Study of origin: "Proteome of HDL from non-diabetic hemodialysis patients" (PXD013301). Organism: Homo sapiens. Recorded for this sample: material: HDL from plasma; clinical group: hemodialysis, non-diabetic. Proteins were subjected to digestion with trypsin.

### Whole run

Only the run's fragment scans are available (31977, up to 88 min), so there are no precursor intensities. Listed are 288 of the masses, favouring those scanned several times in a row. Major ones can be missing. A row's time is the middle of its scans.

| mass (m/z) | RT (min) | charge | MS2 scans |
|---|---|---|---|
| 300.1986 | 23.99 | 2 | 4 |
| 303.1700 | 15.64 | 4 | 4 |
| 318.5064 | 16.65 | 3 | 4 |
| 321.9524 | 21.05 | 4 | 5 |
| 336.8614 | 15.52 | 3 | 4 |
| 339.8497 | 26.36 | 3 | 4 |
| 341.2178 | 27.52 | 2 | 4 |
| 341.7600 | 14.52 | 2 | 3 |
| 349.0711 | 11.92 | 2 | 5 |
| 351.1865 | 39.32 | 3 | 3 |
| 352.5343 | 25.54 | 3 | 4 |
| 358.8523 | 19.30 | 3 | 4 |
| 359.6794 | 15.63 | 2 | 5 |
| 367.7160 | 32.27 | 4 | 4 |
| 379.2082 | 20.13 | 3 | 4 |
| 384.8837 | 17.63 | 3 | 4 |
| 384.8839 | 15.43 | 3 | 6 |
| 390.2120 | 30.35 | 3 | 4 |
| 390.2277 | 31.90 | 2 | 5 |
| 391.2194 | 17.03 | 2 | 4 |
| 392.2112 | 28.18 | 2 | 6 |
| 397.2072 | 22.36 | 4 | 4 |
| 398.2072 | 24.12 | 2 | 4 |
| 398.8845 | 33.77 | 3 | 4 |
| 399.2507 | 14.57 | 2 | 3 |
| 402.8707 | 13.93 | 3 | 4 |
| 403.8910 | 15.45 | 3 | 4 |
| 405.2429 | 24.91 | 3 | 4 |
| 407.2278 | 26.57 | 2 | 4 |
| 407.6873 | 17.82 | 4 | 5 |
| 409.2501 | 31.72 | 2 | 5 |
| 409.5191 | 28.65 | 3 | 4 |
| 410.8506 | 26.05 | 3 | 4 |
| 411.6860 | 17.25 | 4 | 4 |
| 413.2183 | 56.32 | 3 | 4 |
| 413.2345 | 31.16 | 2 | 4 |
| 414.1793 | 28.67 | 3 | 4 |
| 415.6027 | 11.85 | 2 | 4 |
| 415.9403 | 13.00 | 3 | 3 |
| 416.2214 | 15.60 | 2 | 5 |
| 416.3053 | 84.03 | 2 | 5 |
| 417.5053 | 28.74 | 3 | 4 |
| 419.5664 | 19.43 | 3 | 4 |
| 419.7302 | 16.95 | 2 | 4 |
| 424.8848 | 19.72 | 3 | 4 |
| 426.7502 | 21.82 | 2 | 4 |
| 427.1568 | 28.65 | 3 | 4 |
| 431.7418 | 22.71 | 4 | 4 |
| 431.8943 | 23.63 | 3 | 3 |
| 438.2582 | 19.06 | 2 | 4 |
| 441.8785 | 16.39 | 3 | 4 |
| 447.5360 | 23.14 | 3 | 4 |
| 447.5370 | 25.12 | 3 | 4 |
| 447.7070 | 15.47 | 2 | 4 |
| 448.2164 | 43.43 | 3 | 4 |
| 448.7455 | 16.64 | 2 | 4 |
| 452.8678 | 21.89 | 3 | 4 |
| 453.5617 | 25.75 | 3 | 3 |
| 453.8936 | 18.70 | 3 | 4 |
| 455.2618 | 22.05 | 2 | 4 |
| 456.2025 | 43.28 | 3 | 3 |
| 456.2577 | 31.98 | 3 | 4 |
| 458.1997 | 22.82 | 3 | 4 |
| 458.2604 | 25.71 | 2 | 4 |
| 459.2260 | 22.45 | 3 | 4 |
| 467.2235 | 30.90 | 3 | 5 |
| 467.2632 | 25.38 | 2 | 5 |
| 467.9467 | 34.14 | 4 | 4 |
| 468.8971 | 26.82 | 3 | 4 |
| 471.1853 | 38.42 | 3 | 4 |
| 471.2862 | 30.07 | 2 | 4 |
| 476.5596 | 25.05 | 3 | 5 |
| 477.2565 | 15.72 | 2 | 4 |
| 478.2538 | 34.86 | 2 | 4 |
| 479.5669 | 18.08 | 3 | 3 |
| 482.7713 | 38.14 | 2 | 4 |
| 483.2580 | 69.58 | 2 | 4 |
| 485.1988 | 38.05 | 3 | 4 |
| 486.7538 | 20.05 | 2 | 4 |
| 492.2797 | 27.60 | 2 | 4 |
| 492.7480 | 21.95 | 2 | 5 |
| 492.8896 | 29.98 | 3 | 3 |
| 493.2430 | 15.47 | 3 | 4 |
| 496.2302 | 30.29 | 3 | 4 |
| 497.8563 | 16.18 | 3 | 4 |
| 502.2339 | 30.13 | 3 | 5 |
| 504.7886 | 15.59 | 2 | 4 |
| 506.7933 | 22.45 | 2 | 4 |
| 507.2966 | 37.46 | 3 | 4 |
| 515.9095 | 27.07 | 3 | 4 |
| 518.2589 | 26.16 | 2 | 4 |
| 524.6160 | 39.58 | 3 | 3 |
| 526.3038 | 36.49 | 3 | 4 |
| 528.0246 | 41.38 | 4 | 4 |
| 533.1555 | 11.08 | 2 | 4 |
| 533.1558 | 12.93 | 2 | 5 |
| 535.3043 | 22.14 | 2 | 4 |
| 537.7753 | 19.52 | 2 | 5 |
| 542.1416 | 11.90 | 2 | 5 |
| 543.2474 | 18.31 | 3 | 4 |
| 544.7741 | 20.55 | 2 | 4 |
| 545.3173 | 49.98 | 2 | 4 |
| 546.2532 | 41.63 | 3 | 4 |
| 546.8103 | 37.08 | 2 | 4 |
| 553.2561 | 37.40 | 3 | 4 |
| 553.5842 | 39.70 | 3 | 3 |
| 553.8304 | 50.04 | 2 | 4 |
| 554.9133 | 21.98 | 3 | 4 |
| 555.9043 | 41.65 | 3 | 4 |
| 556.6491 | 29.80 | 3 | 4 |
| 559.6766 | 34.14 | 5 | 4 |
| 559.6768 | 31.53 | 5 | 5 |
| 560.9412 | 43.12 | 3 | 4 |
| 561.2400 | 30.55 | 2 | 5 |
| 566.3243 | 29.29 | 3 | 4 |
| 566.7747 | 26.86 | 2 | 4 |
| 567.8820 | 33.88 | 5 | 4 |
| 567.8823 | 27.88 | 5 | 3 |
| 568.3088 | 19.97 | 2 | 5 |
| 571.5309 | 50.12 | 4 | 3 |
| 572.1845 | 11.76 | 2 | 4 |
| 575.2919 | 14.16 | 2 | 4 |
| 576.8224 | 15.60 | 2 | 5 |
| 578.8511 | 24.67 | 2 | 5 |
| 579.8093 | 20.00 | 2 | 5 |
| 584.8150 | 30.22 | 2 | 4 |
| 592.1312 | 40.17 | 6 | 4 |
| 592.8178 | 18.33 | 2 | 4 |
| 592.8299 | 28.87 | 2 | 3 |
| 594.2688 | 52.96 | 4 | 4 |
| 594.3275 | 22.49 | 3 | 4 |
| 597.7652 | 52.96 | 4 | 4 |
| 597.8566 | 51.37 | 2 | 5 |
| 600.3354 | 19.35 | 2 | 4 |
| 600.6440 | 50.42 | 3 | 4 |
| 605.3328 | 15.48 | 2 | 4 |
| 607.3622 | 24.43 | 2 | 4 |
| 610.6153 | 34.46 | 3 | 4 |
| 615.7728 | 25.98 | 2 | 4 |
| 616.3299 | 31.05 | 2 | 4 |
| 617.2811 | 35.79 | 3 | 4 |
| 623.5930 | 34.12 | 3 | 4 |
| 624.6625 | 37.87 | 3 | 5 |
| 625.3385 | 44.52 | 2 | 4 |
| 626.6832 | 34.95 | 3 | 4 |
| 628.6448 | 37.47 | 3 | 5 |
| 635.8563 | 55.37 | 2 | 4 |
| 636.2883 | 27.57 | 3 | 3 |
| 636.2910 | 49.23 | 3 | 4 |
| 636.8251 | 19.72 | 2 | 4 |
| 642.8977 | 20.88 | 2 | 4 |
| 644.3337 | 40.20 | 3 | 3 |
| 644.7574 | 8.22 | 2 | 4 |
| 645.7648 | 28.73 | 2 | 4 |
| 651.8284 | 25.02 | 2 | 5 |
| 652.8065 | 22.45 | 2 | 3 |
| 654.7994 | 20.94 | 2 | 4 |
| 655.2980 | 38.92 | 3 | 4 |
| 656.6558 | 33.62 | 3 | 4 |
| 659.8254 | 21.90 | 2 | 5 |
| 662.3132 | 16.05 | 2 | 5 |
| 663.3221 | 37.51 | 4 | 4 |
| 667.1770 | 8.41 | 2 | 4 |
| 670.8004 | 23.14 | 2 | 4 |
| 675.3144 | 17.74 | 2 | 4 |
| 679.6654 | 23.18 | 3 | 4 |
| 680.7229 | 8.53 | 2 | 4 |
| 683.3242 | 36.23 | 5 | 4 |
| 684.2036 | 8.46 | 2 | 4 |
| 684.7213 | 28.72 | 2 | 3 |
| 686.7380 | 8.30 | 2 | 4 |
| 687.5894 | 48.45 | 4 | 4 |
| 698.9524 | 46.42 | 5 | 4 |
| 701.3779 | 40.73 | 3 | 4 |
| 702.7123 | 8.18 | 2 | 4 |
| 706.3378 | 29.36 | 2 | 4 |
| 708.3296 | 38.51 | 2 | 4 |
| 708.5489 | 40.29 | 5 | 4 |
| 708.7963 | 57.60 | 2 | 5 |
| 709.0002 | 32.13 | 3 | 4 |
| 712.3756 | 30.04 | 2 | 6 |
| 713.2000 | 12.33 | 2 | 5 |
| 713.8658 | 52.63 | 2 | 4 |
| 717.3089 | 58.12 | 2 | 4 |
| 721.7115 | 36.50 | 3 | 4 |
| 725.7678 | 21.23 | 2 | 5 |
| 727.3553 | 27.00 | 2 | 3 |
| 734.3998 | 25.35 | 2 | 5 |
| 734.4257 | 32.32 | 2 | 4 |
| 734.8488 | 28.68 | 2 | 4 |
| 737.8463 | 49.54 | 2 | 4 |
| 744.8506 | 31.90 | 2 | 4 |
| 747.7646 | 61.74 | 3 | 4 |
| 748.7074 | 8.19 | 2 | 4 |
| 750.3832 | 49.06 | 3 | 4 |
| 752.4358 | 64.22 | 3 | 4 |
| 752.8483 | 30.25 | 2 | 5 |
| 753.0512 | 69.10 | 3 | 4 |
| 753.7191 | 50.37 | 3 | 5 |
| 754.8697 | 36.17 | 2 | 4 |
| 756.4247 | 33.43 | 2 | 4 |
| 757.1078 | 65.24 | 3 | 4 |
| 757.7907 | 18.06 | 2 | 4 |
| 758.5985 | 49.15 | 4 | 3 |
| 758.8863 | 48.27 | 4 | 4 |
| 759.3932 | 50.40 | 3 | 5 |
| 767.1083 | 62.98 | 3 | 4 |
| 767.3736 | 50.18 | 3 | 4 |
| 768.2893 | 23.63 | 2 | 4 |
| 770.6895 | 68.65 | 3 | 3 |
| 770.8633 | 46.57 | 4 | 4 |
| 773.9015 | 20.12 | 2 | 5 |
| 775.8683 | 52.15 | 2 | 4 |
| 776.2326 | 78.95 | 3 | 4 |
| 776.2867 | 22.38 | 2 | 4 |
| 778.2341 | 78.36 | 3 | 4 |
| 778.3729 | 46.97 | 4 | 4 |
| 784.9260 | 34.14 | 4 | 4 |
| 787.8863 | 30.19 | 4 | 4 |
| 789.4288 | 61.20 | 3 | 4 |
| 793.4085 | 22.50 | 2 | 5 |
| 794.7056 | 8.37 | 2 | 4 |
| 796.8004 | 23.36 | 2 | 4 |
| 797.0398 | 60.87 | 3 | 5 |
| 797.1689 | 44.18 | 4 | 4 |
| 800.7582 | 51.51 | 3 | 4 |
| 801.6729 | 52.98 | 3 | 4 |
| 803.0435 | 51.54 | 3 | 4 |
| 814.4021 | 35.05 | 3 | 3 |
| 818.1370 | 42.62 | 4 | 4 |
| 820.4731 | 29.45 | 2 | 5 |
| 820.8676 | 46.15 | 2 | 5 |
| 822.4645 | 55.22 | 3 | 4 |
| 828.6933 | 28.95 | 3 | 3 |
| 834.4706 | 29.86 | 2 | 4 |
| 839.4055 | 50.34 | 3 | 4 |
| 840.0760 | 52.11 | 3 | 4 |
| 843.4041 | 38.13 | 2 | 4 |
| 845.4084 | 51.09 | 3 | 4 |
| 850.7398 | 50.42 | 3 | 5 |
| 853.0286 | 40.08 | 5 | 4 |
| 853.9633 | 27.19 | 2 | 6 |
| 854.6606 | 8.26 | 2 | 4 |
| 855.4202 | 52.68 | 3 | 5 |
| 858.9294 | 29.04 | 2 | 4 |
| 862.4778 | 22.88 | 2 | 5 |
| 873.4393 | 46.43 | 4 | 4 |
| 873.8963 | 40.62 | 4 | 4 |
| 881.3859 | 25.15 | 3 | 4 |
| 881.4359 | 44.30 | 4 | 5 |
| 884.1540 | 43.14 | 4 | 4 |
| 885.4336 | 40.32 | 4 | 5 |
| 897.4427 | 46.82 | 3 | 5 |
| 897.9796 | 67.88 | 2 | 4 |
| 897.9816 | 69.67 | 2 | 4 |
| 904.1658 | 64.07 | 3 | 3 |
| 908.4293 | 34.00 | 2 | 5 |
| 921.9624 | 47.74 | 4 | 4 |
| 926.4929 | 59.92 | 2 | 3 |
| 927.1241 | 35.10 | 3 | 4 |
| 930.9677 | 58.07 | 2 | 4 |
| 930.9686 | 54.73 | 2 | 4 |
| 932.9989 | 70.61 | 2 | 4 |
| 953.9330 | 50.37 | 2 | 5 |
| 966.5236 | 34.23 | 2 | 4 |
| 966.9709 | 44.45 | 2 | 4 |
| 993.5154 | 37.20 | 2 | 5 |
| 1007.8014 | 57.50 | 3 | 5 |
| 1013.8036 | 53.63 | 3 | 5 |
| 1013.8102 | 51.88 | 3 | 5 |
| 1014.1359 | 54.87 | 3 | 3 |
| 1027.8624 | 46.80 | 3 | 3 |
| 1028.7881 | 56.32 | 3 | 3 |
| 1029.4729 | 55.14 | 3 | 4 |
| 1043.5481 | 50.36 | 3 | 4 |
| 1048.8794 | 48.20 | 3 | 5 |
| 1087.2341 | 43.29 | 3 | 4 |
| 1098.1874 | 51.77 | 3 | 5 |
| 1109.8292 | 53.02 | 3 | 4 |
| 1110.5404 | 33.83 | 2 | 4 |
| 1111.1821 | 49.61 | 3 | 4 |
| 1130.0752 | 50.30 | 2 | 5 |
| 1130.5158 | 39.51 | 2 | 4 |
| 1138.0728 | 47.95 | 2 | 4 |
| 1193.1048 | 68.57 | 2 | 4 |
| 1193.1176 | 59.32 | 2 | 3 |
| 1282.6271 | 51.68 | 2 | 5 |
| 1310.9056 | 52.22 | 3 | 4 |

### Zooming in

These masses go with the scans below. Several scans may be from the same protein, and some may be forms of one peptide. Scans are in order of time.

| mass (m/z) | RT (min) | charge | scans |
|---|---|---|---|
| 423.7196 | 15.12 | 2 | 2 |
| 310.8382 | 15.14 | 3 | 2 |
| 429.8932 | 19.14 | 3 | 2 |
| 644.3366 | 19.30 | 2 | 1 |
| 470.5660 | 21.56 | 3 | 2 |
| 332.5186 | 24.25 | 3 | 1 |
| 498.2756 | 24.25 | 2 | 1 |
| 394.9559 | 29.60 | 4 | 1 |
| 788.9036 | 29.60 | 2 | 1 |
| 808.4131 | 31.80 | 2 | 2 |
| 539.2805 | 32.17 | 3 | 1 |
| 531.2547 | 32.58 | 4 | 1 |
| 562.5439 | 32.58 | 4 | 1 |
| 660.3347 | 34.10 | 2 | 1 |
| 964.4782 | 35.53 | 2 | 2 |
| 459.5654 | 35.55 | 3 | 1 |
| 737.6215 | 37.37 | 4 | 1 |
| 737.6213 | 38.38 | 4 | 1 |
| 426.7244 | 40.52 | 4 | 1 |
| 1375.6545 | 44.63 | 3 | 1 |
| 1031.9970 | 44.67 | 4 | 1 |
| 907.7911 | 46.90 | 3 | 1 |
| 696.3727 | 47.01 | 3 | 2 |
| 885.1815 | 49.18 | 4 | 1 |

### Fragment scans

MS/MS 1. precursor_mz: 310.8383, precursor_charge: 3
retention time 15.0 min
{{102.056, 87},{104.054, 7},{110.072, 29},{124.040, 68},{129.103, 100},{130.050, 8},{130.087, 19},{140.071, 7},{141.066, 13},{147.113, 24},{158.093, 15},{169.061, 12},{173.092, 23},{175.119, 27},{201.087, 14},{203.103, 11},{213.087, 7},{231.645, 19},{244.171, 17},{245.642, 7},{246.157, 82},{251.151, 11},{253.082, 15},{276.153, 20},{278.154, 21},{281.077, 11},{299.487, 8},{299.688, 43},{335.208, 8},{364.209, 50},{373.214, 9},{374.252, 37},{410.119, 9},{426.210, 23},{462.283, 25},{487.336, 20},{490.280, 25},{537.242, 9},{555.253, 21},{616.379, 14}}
Assigned peaks:
175.119 → y1
246.157 → y2
374.252 → y3
487.336 → y4
244.171 → y4^2+
616.379 → y5
373.214 → y6^2+
299.688 → y5-H2O^2+
364.209 → y6-H2O^2+
169.061 → b2-NH3
158.093 → a2
102.056 → E immonium
Candidate: NAEELKAR
Estimated confidence: near certain
Runners-up: nothing close
From: Apolipoprotein A-IV (APOA4, P06727)

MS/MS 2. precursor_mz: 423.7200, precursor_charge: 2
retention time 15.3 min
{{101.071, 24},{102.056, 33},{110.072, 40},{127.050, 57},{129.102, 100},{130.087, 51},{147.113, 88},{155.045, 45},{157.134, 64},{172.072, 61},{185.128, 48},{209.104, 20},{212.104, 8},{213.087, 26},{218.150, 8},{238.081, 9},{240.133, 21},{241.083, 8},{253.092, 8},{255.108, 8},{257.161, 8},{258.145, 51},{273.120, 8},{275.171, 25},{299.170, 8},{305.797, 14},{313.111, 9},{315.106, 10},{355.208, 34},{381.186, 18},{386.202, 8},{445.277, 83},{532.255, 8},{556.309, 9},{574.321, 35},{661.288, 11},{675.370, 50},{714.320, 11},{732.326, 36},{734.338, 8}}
Assigned peaks:
147.113 → y1
275.171 → y2
445.277 → y4
574.321 → y5
675.370 → y6
172.072 → b2
273.120 → b3
129.102 → y1-H2O
130.087 → y1-NH3
257.161 → y2-H2O
258.145 → y2-NH3
556.309 → y5-H2O
386.202 → y7-H2O^2+
155.045 → b2-NH3
255.108 → b3-H2O
299.170 → int(GLQ)
101.071 → Q immonium
102.056 → E immonium
Candidate: GNTEGLQK
Estimated confidence: near certain
Runners-up: nothing close
From: Apolipoprotein A-IV (APOA4, P06727)

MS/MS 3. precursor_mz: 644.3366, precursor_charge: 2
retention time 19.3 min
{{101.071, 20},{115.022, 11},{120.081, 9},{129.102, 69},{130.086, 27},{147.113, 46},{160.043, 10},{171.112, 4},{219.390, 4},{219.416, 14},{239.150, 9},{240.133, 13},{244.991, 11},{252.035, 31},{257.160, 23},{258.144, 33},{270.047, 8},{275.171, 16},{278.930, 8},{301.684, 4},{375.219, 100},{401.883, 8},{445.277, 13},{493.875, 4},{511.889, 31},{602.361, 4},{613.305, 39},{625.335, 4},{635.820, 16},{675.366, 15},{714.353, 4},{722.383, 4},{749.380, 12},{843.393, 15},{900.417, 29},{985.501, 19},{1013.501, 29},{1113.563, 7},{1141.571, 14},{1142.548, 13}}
Compared with scan 2, this peptide measures about 441.23 Da heavier. The peaks in common include scan 2's y1, y2, y4 and y6. Moved by the same mass: that scan's b2 to 613.305 (b6 here), b3 to 714.353 (b7 here).
Assigned peaks:
147.113 → y1
275.171 → y2
445.277 → y4
675.366 → y6
613.305 → b6
714.353 → b7
843.393 → b8
900.417 → b9
1013.501 → b10
129.102 → y1-H2O
130.086 → y1-NH3
258.144 → y2-NH3
985.501 → y9-H2O
257.160 → a3
635.820 → p-NH3^2+
171.112 → int(GL)
101.071 → Q immonium
Candidate: GNLRGN[Deamidated]TEGLQK
Estimated confidence: very likely
Runners-up: nothing close
From: Apolipoprotein A-IV (APOA4, P06727)

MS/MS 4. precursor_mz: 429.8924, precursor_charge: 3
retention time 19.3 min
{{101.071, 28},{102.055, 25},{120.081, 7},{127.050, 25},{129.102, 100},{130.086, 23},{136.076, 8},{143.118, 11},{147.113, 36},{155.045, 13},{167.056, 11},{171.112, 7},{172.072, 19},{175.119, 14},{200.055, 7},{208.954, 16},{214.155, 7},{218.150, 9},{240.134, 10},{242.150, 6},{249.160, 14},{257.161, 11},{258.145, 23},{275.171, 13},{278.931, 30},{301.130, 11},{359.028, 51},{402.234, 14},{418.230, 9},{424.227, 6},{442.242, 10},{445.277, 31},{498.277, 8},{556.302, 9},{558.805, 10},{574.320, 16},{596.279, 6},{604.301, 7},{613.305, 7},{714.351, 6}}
The same neutral mass as scan 3, in a different charge state and at about the same time. The peaks in common include scan 3's b6, b7, y1, y2 and y4.
Assigned peaks:
147.113 → y1
275.171 → y2
445.277 → y4
574.320 → y5
558.805 → y10^2+
172.072 → b2
498.277 → b5
613.305 → b6
714.351 → b7
129.102 → y1-H2O
130.086 → y1-NH3
258.145 → y2-NH3
155.045 → b2-NH3
424.227 → b4-NH3
596.279 → b6-NH3
257.161 → a3
442.242 → int(LRGN[Deamidated])
101.071 → Q immonium
102.055 → E immonium
Candidate: GNLRGN[Deamidated]TEGLQK
Estimated confidence: very likely
Runners-up: nothing close
From: Apolipoprotein A-IV (APOA4, P06727)

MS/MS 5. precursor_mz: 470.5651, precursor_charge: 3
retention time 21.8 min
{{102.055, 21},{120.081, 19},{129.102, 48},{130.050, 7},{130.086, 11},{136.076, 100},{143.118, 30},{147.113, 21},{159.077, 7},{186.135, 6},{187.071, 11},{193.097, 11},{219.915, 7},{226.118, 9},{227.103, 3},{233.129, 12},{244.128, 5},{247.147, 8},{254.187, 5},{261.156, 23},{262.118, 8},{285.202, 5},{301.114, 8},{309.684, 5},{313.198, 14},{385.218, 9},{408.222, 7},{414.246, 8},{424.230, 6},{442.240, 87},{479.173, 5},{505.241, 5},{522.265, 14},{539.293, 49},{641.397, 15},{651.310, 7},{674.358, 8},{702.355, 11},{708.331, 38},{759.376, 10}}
Assigned peaks:
147.113 → y1
261.156 → y2
408.222 → y3
522.265 → y4
651.310 → y5
708.331 → y6
313.198 → b2
442.240 → b3
539.293 → b4
702.355 → b5
759.376 → b6
129.102 → y1-H2O
130.086 → y1-NH3
244.128 → y2-NH3
505.241 → y4-NH3
424.230 → b3-H2O
186.135 → a1
285.202 → a2
414.246 → a3
674.358 → a5
159.077 → int(GE-CO)
187.071 → int(GE)
227.103 → int(EP)
262.118 → int(NF)
301.114 → int(GEN)
102.055 → E immonium
120.081 → F immonium
136.076 → Y immonium
Candidate: [Carbamidomethyl]-RVEPYGENFNK
Estimated confidence: likely
Runners-up: nothing close
From: Apolipoprotein A-IV (APOA4, P06727), if the peptide is right

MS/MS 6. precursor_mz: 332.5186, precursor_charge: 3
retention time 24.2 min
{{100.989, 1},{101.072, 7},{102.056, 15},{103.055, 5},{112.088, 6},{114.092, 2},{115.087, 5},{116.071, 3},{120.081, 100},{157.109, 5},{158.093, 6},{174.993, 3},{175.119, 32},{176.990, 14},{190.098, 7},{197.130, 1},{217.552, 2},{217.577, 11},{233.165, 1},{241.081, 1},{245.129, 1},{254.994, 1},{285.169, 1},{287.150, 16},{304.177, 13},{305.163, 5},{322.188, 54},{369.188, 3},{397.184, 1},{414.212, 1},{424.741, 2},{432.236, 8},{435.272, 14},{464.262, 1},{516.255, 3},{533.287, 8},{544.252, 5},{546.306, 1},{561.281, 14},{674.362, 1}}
Assigned peaks:
175.119 → y1
322.188 → y2
435.272 → y3
424.741 → y6^2+
304.177 → b2
432.236 → b3
561.281 → b4
674.362 → b5
157.109 → y1-H2O
158.093 → y1-NH3
305.163 → y2-NH3
546.306 → y4-H2O
287.150 → b2-NH3
544.252 → b4-NH3
533.287 → a4
285.169 → int(RQ)
414.212 → int(RQE)
101.072 → Q immonium
102.056 → E immonium
112.088 → R-NH3 immonium
120.081 → F immonium
Candidate: FRQELFR
Estimated confidence: near certain
Runners-up: nothing close
From: Beta-Ala-His dipeptidase (CNDP1, Q96KN2)

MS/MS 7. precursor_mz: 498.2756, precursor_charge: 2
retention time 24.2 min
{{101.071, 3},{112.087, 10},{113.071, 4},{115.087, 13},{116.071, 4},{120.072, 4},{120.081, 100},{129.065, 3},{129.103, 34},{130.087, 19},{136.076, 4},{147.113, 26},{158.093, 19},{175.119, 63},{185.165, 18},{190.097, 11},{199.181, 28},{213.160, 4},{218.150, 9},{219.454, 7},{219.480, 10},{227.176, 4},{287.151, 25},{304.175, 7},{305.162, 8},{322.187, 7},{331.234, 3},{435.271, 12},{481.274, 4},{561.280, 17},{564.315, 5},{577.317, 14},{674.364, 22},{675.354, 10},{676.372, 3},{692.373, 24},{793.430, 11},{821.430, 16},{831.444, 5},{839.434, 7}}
Same neutral mass as scan 6, at another charge and at about the same time. Shared peaks include that scan's b2, b4, b5, y1, y2 and y3.
Assigned peaks:
175.119 → y1
322.187 → y2
435.271 → y3
564.315 → y4
692.373 → y5
304.175 → b2
561.280 → b4
674.364 → b5
821.430 → b6
158.093 → y1-NH3
305.162 → y2-NH3
831.444 → y6-NH3
287.151 → b2-NH3
793.430 → a6
101.071 → Q immonium
112.087 → R-NH3 immonium
120.081 → F immonium
Candidate: FRQELFR
Estimated confidence: near certain
Runners-up: nothing close
From: Beta-Ala-His dipeptidase (CNDP1, Q96KN2)

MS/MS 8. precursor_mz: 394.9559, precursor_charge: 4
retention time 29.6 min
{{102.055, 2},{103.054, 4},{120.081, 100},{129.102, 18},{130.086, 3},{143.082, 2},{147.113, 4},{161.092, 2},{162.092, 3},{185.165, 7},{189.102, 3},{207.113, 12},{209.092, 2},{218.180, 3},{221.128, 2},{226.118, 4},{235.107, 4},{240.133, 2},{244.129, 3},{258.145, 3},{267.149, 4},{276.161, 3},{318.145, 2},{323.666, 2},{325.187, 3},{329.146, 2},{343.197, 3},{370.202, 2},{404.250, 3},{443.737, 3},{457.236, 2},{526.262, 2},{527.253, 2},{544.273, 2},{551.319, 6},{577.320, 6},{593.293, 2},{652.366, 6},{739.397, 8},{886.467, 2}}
Assigned peaks:
147.113 → y1
404.250 → y3
551.319 → y4
276.161 → y4^2+
652.366 → y5
739.397 → y6
370.202 → y6^2+
886.467 → y7
443.737 → y7^2+
244.129 → b2
343.197 → b3
457.236 → b4
544.273 → b5
129.102 → y1-H2O
130.086 → y1-NH3
258.145 → y2-H2O
226.118 → b2-H2O
325.187 → b3-H2O
526.262 → b5-H2O
207.113 → int(SF-CO)
235.107 → int(SF)
102.055 → E immonium
120.081 → F immonium
Candidate: DKVNSFFSTFKEK
Estimated confidence: near certain
Runners-up: nothing close
From: Apolipoprotein A-IV (APOA4, P06727)

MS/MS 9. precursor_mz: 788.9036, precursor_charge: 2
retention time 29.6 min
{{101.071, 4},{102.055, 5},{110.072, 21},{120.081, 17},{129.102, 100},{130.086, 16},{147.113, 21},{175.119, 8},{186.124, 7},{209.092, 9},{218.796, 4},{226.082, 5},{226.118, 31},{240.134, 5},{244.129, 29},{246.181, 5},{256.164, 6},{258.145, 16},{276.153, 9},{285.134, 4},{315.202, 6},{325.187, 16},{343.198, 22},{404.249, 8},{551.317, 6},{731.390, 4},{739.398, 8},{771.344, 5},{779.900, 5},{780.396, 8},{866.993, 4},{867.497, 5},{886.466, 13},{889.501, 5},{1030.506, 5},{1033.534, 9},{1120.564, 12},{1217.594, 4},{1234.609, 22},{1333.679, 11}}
Same neutral mass as scan 8, in a different charge state and at about the same time. Shared peaks include scan 8's b2, b3, y1, y3, y4, y6 and y7.
Assigned peaks:
147.113 → y1
276.153 → y2
404.249 → y3
551.317 → y4
739.398 → y6
886.466 → y7
1033.534 → y8
1120.564 → y9
1234.609 → y10
1333.679 → y11
731.390 → y12^2+
244.129 → b2
343.198 → b3
129.102 → y1-H2O
130.086 → y1-NH3
258.145 → y2-H2O
226.118 → b2-H2O
325.187 → b3-H2O
315.202 → a3
779.900 → p-H2O^2+
780.396 → p-NH3^2+
102.055 → E immonium
120.081 → F immonium
Candidate: DKVNSFFSTFKEK
Estimated confidence: near certain
Runners-up: nothing close
From: Apolipoprotein A-IV (APOA4, P06727)

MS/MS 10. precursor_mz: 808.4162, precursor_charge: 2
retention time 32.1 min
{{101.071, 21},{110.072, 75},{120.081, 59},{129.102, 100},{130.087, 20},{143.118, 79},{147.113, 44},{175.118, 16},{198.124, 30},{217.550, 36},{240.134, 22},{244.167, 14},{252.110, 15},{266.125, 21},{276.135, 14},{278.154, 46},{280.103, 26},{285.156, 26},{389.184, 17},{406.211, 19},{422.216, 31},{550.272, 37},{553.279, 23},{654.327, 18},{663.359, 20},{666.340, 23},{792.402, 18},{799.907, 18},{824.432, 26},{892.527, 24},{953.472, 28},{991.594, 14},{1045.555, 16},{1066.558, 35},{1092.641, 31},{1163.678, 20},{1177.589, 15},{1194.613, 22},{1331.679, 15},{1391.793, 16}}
Assigned peaks:
147.113 → y1
278.154 → y2
406.211 → y3
553.279 → y4
654.327 → y5
824.432 → y7
953.472 → y8
1066.558 → y9
1194.613 → y10
1331.679 → y11
666.340 → y11^2+
285.156 → b2
422.216 → b3
550.272 → b4
663.359 → b5
792.402 → b6
129.102 → y1-H2O
130.087 → y1-NH3
389.184 → y3-NH3
1177.589 → y10-NH3
1045.555 → b9-H2O
143.118 → a1
799.907 → p-NH3^2+
252.110 → int(NH)
266.125 → int(HQ)
276.135 → int(FQ)
101.071 → Q immonium
110.072 → H immonium
120.081 → F immonium
Candidate: [Carbamidomethyl]-LNHQLEGLTFQMK
Estimated confidence: likely
Runners-up: nothing close
From: Apolipoprotein A-IV (APOA4, P06727), if the peptide is right

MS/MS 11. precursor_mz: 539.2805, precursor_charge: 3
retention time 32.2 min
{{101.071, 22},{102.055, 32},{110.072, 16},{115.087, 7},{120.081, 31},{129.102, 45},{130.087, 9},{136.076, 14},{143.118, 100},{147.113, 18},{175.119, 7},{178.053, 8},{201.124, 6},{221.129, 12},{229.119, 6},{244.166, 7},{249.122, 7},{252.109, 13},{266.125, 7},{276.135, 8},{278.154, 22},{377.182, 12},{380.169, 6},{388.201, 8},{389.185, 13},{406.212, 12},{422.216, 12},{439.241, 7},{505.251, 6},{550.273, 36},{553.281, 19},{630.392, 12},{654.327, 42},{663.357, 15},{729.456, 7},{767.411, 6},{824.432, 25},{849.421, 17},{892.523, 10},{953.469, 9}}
Assigned peaks:
147.113 → y1
278.154 → y2
406.212 → y3
553.281 → y4
654.327 → y5
767.411 → y6
824.432 → y7
953.469 → y8
422.216 → b3
550.273 → b4
663.357 → b5
849.421 → b7
129.102 → y1-H2O
130.087 → y1-NH3
388.201 → y3-H2O
389.185 → y3-NH3
143.118 → a1
221.129 → int(TF-CO)
249.122 → int(TF)
252.109 → int(NH)
266.125 → int(HQ)
276.135 → int(FQ)
377.182 → int(TFQ)
380.169 → int(NHQ)
101.071 → Q immonium
102.055 → E immonium
110.072 → H immonium
120.081 → F immonium
Candidate: [Carbamidomethyl]-LNHQLEGLTFQMK
Estimated confidence: likely
Runners-up: LNH[Carbamidomethyl]QLEGLTFQMK (long shot)
Too few site-determining ions to place the modification firmly.
From: Apolipoprotein A-IV (APOA4, P06727), if the peptide is right

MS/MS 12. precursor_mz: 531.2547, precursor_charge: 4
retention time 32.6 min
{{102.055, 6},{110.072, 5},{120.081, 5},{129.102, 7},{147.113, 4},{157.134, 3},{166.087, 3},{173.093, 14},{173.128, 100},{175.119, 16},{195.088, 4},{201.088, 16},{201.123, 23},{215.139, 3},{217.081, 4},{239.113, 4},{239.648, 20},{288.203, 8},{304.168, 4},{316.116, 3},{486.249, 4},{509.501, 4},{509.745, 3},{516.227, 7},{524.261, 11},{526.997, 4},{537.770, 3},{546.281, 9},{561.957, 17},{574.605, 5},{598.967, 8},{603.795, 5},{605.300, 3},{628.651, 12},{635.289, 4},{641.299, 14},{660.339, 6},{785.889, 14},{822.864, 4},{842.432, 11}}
Assigned peaks:
175.119 → y1
239.648 → y3^2+
304.168 → y4^2+
546.281 → y8^2+
603.795 → y9^2+
660.339 → y10^2+
486.249 → y11^3+
785.889 → y13^2+
524.261 → y13^3+
842.432 → y14^2+
561.957 → y14^3+
641.299 → y16^3+
201.123 → b2
516.227 → b10^2+
822.864 → b15^2+
537.770 → y8-NH3^2+
173.128 → a2
526.997 → p-NH3^4+
195.088 → int(GH)
102.055 → E immonium
110.072 → H immonium
120.081 → F immonium
Candidate: SLAELGGHLDQQVEEFRR with a calcium ion in place of two protons (+37.947 Da) (unlocalised)
Estimated confidence: very likely
Runners-up: nothing close
From: Apolipoprotein A-IV (APOA4, P06727)

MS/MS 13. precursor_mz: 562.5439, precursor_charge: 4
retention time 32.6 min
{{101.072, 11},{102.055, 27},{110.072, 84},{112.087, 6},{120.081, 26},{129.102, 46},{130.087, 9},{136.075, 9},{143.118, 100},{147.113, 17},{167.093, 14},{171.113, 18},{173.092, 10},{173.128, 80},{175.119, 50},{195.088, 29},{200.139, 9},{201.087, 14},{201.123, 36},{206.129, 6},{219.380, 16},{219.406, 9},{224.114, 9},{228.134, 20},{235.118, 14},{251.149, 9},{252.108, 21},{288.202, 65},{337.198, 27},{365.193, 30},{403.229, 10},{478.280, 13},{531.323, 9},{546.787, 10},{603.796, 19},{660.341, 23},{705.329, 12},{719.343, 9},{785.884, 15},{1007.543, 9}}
Assigned peaks:
175.119 → y1
288.202 → y2
403.229 → y3
531.323 → y4
1007.543 → y8
171.113 → b1
228.134 → b2
705.329 → b7
143.118 → a1
200.139 → a2
167.093 → int(GH-CO)
173.128 → int(LS-CO)
195.088 → int(GH)
201.123 → int(LS)
235.118 → int(PH)
251.149 → int(HL)
102.055 → E immonium
110.072 → H immonium
112.087 → R-NH3 immonium
120.081 → F immonium
Candidate: [Carbamidomethyl]-LGPHAGDVEGHLSFLEKDLR
Estimated confidence: long shot
Runners-up: nothing close
From: Apolipoprotein A-IV (APOA4, P06727), if the peptide is right

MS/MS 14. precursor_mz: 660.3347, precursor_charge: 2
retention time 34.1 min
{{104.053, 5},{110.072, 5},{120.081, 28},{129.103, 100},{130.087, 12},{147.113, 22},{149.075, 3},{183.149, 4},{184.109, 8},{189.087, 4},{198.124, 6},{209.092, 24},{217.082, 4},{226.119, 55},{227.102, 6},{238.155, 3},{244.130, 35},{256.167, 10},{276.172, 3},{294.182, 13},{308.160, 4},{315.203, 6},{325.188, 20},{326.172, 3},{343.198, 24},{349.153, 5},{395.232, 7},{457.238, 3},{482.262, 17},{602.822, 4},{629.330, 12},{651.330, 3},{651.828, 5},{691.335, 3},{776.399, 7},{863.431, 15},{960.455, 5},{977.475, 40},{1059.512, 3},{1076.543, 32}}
Against scan 9, the neutral mass is about 257.14 Da lighter. Shared peaks include that scan's b2, b3 and y1. Shifted by that mass: that scan's y4 to 294.182 (y2 here), y6 to 482.262 (y4 here), y7 to 629.330 (y5 here), y8 to 776.399 (y6 here), y9 to 863.431 (y7 here).
Assigned peaks:
147.113 → y1
294.182 → y2
395.232 → y3
482.262 → y4
629.330 → y5
776.399 → y6
863.431 → y7
977.475 → y8
1076.543 → y9
602.822 → y10^2+
244.130 → b2
343.198 → b3
457.238 → b4
129.103 → y1-H2O
130.087 → y1-NH3
276.172 → y2-H2O
960.455 → y8-NH3
1059.512 → y9-NH3
226.119 → b2-H2O
227.102 → b2-NH3
325.188 → b3-H2O
326.172 → b3-NH3
315.203 → a3
651.330 → p-H2O^2+
651.828 → p-NH3^2+
189.087 → int(ST)
349.153 → int(NSF)
120.081 → F immonium
Candidate: DKVNSFFSTFK
Estimated confidence: near certain
Runners-up: nothing close
From: Apolipoprotein A-IV (APOA4, P06727)

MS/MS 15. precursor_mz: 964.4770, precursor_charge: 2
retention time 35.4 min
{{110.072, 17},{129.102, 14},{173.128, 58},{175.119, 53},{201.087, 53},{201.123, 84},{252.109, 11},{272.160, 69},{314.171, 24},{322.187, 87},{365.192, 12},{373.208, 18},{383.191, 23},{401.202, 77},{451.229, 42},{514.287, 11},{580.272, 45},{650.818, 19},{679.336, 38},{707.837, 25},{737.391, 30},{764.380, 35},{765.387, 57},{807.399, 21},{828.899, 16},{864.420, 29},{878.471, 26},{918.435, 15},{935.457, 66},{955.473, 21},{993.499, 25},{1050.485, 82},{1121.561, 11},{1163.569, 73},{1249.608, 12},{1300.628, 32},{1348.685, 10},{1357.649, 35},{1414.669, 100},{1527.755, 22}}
Assigned peaks:
175.119 → y1
322.187 → y2
451.229 → y3
580.272 → y4
679.336 → y5
807.399 → y6
935.457 → y7
1050.485 → y8
1163.569 → y9
1300.628 → y10
650.818 → y10^2+
1357.649 → y11
1414.669 → y12
707.837 → y12^2+
1527.755 → y13
764.380 → y13^2+
828.899 → y14^2+
864.420 → y15^2+
201.123 → b2
272.160 → b3
401.202 → b4
514.287 → b5
765.387 → b8
878.471 → b9
993.499 → b10
1121.561 → b11
1249.608 → b12
1348.685 → b13
918.435 → y7-NH3
173.128 → a2
373.208 → a4
737.391 → a8
955.473 → p-H2O^2+
201.087 → int(AE)
252.109 → int(GGH)
314.171 → int(LAE)
365.192 → int(LGGH)
110.072 → H immonium
Candidate: SLAELGGHLDQQVEEFR
Estimated confidence: near certain
Runners-up: nothing close
From: Apolipoprotein A-IV (APOA4, P06727)

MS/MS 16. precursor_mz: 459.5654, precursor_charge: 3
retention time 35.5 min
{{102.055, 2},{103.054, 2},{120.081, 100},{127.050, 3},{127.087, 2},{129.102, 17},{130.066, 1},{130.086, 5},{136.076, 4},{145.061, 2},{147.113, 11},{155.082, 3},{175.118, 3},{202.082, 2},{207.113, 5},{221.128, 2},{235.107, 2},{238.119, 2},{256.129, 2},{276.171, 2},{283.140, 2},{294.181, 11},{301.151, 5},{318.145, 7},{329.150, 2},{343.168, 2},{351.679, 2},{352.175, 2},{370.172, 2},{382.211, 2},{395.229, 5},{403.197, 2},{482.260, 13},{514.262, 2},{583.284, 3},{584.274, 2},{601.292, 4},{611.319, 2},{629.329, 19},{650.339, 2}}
Assigned peaks:
147.113 → y1
294.181 → y2
395.229 → y3
482.260 → y4
629.329 → y5
301.151 → b2
514.262 → b4
601.292 → b5
129.102 → y1-H2O
130.086 → y1-NH3
276.171 → y2-H2O
611.319 → y5-H2O
283.140 → b2-H2O
382.211 → b3-H2O
583.284 → b5-H2O
145.061 → a1
202.082 → int(NS)
207.113 → int(SF-CO)
235.107 → int(SF)
120.081 → F immonium
Candidate: [Carbamidomethyl]-DKVNSFFSTFK
Estimated confidence: toss-up
Runners-up: DK[Carbamidomethyl]VNSFFSTFK (long shot); D[Carbamidomethyl]KVNSFFSTFK (long shot)
Too few site-determining ions to place the modification firmly.
From: Apolipoprotein A-IV (APOA4, P06727), if the peptide is right

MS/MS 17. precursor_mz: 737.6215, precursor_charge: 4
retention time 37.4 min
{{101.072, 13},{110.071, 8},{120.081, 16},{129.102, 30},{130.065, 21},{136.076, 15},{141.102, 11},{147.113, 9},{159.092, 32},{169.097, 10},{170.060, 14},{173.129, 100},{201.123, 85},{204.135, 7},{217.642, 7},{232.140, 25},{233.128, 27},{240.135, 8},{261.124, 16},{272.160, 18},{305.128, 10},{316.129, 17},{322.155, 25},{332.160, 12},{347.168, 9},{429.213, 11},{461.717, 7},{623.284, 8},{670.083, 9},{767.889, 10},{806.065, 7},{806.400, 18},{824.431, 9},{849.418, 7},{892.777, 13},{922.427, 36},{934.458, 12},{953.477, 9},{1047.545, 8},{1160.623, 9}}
Assigned peaks:
147.113 → y1
824.431 → y7
953.477 → y8
806.065 → y20^3+
892.777 → y22^3+
201.123 → b2
272.160 → b3
934.458 → b24^3+
129.102 → y1-H2O
261.124 → y2-NH3
173.129 → a2
141.102 → int(AP-CO)
169.097 → int(AP)
332.160 → int(APY)
101.072 → Q immonium
110.071 → H immonium
120.081 → F immonium
136.076 → Y immonium
806.400 → y20^3+ iso1
Candidate: SLAPYAQDTQEKLNH[Carbamidomethyl]QLEGLTFQMK
Estimated confidence: long shot
Runners-up: SLAPYAQDTQEK[Carbamidomethyl]LNHQLEGLTFQMK (long shot); SLAPYAQDTQE[Carbamidomethyl]KLNHQLEGLTFQMK (long shot)
Too few site-determining ions to place the modification firmly.
From: Apolipoprotein A-IV (APOA4, P06727), if the peptide is right

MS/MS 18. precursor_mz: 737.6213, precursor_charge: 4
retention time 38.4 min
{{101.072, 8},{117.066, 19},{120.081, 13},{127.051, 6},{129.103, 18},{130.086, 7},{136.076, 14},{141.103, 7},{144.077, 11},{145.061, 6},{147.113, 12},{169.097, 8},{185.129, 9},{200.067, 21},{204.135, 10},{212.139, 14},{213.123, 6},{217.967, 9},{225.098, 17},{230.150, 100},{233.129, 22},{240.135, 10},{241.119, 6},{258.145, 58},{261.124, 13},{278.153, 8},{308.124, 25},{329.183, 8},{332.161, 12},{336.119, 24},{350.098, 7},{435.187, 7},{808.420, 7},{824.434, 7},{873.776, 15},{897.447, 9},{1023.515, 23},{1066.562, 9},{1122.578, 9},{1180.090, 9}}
Assigned peaks:
147.113 → y1
278.153 → y2
824.434 → y7
1066.562 → y9
1180.090 → y20^2+
873.776 → y22^3+
897.447 → y23^3+
145.061 → b1
258.145 → b2
329.183 → b3
129.103 → y1-H2O
130.086 → y1-NH3
261.124 → y2-NH3
240.135 → b2-H2O
117.066 → a1
230.150 → a2
141.103 → int(AP-CO)
169.097 → int(AP)
185.129 → int(LA)
332.161 → int(APY)
101.072 → Q immonium
120.081 → F immonium
136.076 → Y immonium
Candidate: [Carbamidomethyl]-SLAPYAQDTQEKLNHQLEGLTFQMK
Estimated confidence: long shot
Runners-up: nothing close
From: Apolipoprotein A-IV (APOA4, P06727), if the peptide is right

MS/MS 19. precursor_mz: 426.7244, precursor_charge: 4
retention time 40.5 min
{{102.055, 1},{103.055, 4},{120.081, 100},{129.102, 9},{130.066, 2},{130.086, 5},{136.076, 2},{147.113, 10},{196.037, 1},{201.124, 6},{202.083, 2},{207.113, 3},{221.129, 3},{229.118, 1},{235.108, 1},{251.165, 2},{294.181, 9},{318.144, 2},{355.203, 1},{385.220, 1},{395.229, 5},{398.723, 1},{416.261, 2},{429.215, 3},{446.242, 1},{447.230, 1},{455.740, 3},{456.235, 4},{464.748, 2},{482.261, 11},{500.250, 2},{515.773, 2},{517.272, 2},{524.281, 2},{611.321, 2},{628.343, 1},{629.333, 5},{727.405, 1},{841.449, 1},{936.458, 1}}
Against scan 14, the neutral mass is about 384.21 Da heavier. Shared peaks include scan 14's y1, y2, y3, y4 and y5. Moved by the same mass: that scan's b2 to 628.343 (b5 here), b3 to 727.405 (b6 here), b4 to 841.449 (b7 here).
Assigned peaks:
147.113 → y1
294.181 → y2
395.229 → y3
482.261 → y4
629.333 → y5
229.118 → b2
385.220 → b3
500.250 → b4
628.343 → b5
727.405 → b6
841.449 → b7
464.748 → b8^2+
129.102 → y1-H2O
130.086 → y1-NH3
611.321 → b5-NH3
355.203 → b6-H2O^2+
455.740 → b8-H2O^2+
456.235 → b8-NH3^2+
201.124 → a2
202.083 → int(NS)
207.113 → int(SF-CO)
235.108 → int(SF)
120.081 → F immonium
Candidate: DLRDKVNSFFSTFK
Estimated confidence: near certain
Runners-up: nothing close
From: Apolipoprotein A-IV (APOA4, P06727)

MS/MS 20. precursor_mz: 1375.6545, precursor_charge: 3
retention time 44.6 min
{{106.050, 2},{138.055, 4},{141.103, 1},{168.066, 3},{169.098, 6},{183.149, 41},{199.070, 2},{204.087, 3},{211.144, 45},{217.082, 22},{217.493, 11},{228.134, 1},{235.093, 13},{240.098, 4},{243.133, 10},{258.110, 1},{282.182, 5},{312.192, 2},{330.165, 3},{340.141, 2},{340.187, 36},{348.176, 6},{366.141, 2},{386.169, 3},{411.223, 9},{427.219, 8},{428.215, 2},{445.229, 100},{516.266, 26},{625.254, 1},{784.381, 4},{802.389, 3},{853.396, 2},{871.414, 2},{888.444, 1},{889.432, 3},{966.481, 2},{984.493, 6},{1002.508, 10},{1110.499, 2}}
Assigned peaks:
106.050 → y1
235.093 → y2
348.176 → y3
445.229 → y4
516.266 → y5
888.444 → y8
217.082 → b2
802.389 → b7
889.432 → b8
1002.508 → b9
330.165 → y3-H2O
427.219 → y4-H2O
199.070 → b2-H2O
784.381 → b7-H2O
871.414 → b8-H2O
984.493 → b9-H2O
141.103 → int(AP-CO)
169.098 → int(AP)
183.149 → int(LP-CO)
211.144 → int(LP)
228.134 → int(QV)
240.098 → int(EQ-H2O)
243.133 → int(EL)
258.110 → int(EQ)
282.182 → int(LAP)
340.187 → int(LPE)
386.169 → int(EQQ)
411.223 → int(APLE)
Candidate: ESQDKTLSLPELEQQQEQQQEQQQEQVQMLAPLES
Estimated confidence: very likely
Runners-up: nothing close
From: Apolipoprotein A-IV (APOA4, P06727)

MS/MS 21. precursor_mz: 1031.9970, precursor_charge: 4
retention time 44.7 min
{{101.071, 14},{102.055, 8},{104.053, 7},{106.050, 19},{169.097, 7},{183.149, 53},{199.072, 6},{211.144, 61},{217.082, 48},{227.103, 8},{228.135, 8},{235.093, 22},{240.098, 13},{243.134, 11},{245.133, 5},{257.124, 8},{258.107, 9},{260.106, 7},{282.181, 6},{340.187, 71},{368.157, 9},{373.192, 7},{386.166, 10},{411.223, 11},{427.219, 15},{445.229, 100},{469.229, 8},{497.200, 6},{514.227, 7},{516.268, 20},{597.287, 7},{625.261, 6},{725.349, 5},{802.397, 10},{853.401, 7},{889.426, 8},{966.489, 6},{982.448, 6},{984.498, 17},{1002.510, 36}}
The same neutral mass as scan 20, at another charge and at about the same time. Shared peaks include that scan's b2, b7, b8, b9, y1, y2, y4 and y5.
Assigned peaks:
106.050 → y1
235.093 → y2
445.229 → y4
516.268 → y5
217.082 → b2
802.397 → b7
889.426 → b8
1002.510 → b9
427.219 → y4-H2O
199.072 → b2-H2O
984.498 → b9-H2O
102.055 → a1
169.097 → int(AP)
183.149 → int(LP-CO)
211.144 → int(LP)
227.103 → int(PE)
228.135 → int(QV)
240.098 → int(EQ-H2O)
243.134 → int(EL)
245.133 → int(ML)
257.124 → int(QQ)
258.107 → int(EQ)
260.106 → int(QM)
282.181 → int(LAP)
340.187 → int(LPE)
368.157 → int(EQQ-H2O)
373.192 → int(QML)
386.166 → int(EQQ)
411.223 → int(APLE)
469.229 → int(PELE)
514.227 → int(EQQQ)
597.287 → int(PELEQ)
725.349 → int(PELEQQ)
101.071 → Q immonium
104.053 → M immonium
Candidate: ESQDKTLSLPELEQQQEQQQEQQQEQVQMLAPLES
Estimated confidence: toss-up
Runners-up: nothing close
From: Apolipoprotein A-IV (APOA4, P06727), if the peptide is right

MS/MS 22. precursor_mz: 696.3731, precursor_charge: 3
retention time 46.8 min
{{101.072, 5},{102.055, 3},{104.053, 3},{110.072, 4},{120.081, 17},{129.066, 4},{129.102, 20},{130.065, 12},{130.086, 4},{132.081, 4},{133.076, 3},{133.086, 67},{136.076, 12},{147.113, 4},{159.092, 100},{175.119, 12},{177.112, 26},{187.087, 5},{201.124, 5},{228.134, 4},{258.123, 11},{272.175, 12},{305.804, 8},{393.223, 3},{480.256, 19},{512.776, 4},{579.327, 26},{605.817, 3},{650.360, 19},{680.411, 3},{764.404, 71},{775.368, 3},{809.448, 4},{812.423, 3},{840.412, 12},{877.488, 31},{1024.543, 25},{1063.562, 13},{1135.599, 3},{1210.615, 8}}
Assigned peaks:
175.119 → y1
393.223 → y3
480.256 → y4
579.327 → y5
650.360 → y6
764.404 → y7
877.488 → y8
1063.562 → y9
129.066 → b2
840.412 → b9
1024.543 → b11
512.776 → b11^2+
1210.615 → b12
605.817 → b12^2+
101.072 → a2
812.423 → a9
228.134 → int(IN)
258.123 → int(AW)
680.411 → int(PVLAWI)
120.081 → F immonium
159.092 → W immonium
Candidate: GATDNKGPVLAWINAVSAFR
Estimated confidence: near certain
Runners-up: nothing close
From: Beta-Ala-His dipeptidase (CNDP1, Q96KN2)

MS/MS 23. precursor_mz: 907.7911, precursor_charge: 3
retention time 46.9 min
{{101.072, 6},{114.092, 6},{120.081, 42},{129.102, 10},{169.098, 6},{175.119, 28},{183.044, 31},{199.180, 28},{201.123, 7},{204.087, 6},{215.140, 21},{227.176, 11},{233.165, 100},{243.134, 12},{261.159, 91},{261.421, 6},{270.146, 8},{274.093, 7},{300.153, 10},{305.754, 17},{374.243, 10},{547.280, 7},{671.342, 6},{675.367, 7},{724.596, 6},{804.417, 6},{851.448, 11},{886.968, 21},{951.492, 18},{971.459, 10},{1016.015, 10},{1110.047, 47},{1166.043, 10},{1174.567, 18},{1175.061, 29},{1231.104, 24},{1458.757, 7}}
Assigned peaks:
175.119 → y1
547.280 → y4
675.367 → y5
804.417 → y6
1458.757 → y12
851.448 → y15^2+
886.968 → y16^2+
951.492 → y17^2+
1016.015 → y18^2+
1110.047 → y20^2+
1174.567 → y21^2+
1231.104 → y22^2+
261.159 → b2
374.243 → b3
1166.043 → y21-NH3^2+
233.165 → a2
199.180 → int(II-CO)
215.140 → int(IE-CO)
227.176 → int(II)
243.134 → int(IE)
300.153 → int(IEG)
120.081 → F immonium
1175.061 → y21^2+ iso1
Candidate: FIIEGMEEAGSVALEELVEKEKDR
Estimated confidence: near certain
Runners-up: nothing close
From: Beta-Ala-His dipeptidase (CNDP1, Q96KN2)

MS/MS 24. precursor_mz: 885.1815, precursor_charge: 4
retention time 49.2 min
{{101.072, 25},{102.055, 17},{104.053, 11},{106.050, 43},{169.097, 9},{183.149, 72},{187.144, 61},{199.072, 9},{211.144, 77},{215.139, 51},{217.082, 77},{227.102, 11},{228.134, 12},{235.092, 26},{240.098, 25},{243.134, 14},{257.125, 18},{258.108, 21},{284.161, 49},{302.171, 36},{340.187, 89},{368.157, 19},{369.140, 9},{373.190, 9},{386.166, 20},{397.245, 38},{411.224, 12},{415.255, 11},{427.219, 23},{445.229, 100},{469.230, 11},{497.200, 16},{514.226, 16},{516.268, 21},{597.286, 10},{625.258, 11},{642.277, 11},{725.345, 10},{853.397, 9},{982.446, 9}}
Compared with scan 20, the neutral mass is about 587.24 Da lighter. The peaks in common include scan 20's y1, y2, y4 and y5. Moved by the same mass: that scan's b7 to 215.139 (b2 here), b9 to 415.255 (b4 here).
Assigned peaks:
106.050 → y1
235.092 → y2
445.229 → y4
516.268 → y5
215.139 → b2
302.171 → b3
415.255 → b4
217.082 → y2-H2O
427.219 → y4-H2O
284.161 → b3-H2O
397.245 → b4-H2O
187.144 → a2
169.097 → int(AP)
183.149 → int(LP-CO)
211.144 → int(LP)
227.102 → int(PE)
228.134 → int(QV)
240.098 → int(EQ-H2O)
243.134 → int(EL)
257.125 → int(QQ)
258.108 → int(EQ)
340.187 → int(LPE)
368.157 → int(EQQ-H2O)
373.190 → int(QML)
386.166 → int(EQQ)
411.224 → int(APLE)
469.230 → int(PELE)
514.226 → int(EQQQ)
597.286 → int(PELEQ)
725.345 → int(PELEQQ)
101.072 → Q immonium
102.055 → E immonium
104.053 → M immonium
Candidate: TLSLPELEQQQEQQQEQQQEQVQMLAPLES
Estimated confidence: toss-up
Runners-up: nothing close
From: Apolipoprotein A-IV (APOA4, P06727), if the peptide is right

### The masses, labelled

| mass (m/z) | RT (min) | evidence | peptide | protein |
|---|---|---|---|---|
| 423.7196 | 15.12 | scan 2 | GNTEGLQK | APOA4 |
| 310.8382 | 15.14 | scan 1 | NAEELKAR | APOA4 |
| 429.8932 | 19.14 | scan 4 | GNLRGN[Deamidated]TEGLQK | APOA4 |
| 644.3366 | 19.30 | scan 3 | GNLRGN[Deamidated]TEGLQK | APOA4 |
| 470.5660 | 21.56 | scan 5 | [Carbamidomethyl]-RVEPYGENFNK (uncertain) | APOA4, if the peptide is right |
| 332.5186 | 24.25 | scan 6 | FRQELFR | CNDP1 |
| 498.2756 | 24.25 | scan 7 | FRQELFR | CNDP1 |
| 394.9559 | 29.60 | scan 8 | DKVNSFFSTFKEK | APOA4 |
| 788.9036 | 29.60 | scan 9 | DKVNSFFSTFKEK | APOA4 |
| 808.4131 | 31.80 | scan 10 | [Carbamidomethyl]-LNHQLEGLTFQMK (uncertain) | APOA4, if the peptide is right |
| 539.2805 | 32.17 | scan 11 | [Carbamidomethyl]-LNHQLEGLTFQMK (uncertain) | APOA4, if the peptide is right |
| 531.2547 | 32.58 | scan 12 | SLAELGGHLDQQVEEFRR + a calcium ion in place of two protons (+37.947 Da) (site open) | APOA4 |
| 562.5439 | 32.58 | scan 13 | [Carbamidomethyl]-LGPHAGDVEGHLSFLEKDLR (only a guess) | APOA4, if the peptide is right |
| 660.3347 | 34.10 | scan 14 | DKVNSFFSTFK | APOA4 |
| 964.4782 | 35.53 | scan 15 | SLAELGGHLDQQVEEFR | APOA4 |
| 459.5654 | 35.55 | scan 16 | [Carbamidomethyl]-DKVNSFFSTFK (only a guess) | APOA4, if the peptide is right |
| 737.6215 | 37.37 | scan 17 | SLAPYAQDTQEKLNH[Carbamidomethyl]QLEGLTFQMK (only a guess) | APOA4, if the peptide is right |
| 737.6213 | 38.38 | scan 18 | [Carbamidomethyl]-SLAPYAQDTQEKLNHQLEGLTFQMK (only a guess) | APOA4, if the peptide is right |
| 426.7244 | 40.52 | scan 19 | DLRDKVNSFFSTFK | APOA4 |
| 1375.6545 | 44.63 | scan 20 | ESQDKTLSLPELEQQQEQQQEQQQEQVQMLAPLES | APOA4 |
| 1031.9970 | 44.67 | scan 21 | ESQDKTLSLPELEQQQEQQQEQQQEQVQMLAPLES (uncertain) | APOA4, if the peptide is right |
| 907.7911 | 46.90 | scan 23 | FIIEGMEEAGSVALEELVEKEKDR | CNDP1 |
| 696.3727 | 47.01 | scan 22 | GATDNKGPVLAWINAVSAFR | CNDP1 |
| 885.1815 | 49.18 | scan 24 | TLSLPELEQQQEQQQEQQQEQVQMLAPLES (uncertain) | APOA4, if the peptide is right |

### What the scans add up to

- Scans 1, 2, 3, 4, 8, 9, 12, 14, 15, 19 and 20: 9 peptides of Apolipoprotein A-IV (APOA4, P06727). These scans cover residues 248-255, 276-305 and 346-396 of its 396 residues. Scans 5, 10, 11, 13, 16, 17, 18, 21 and 24 may belong here too.
- Scans 6, 7, 22 and 23: 3 peptides of Beta-Ala-His dipeptidase (CNDP1, Q96KN2). These scans cover residues 70-76, 162-181 and 193-216 of its 507 residues.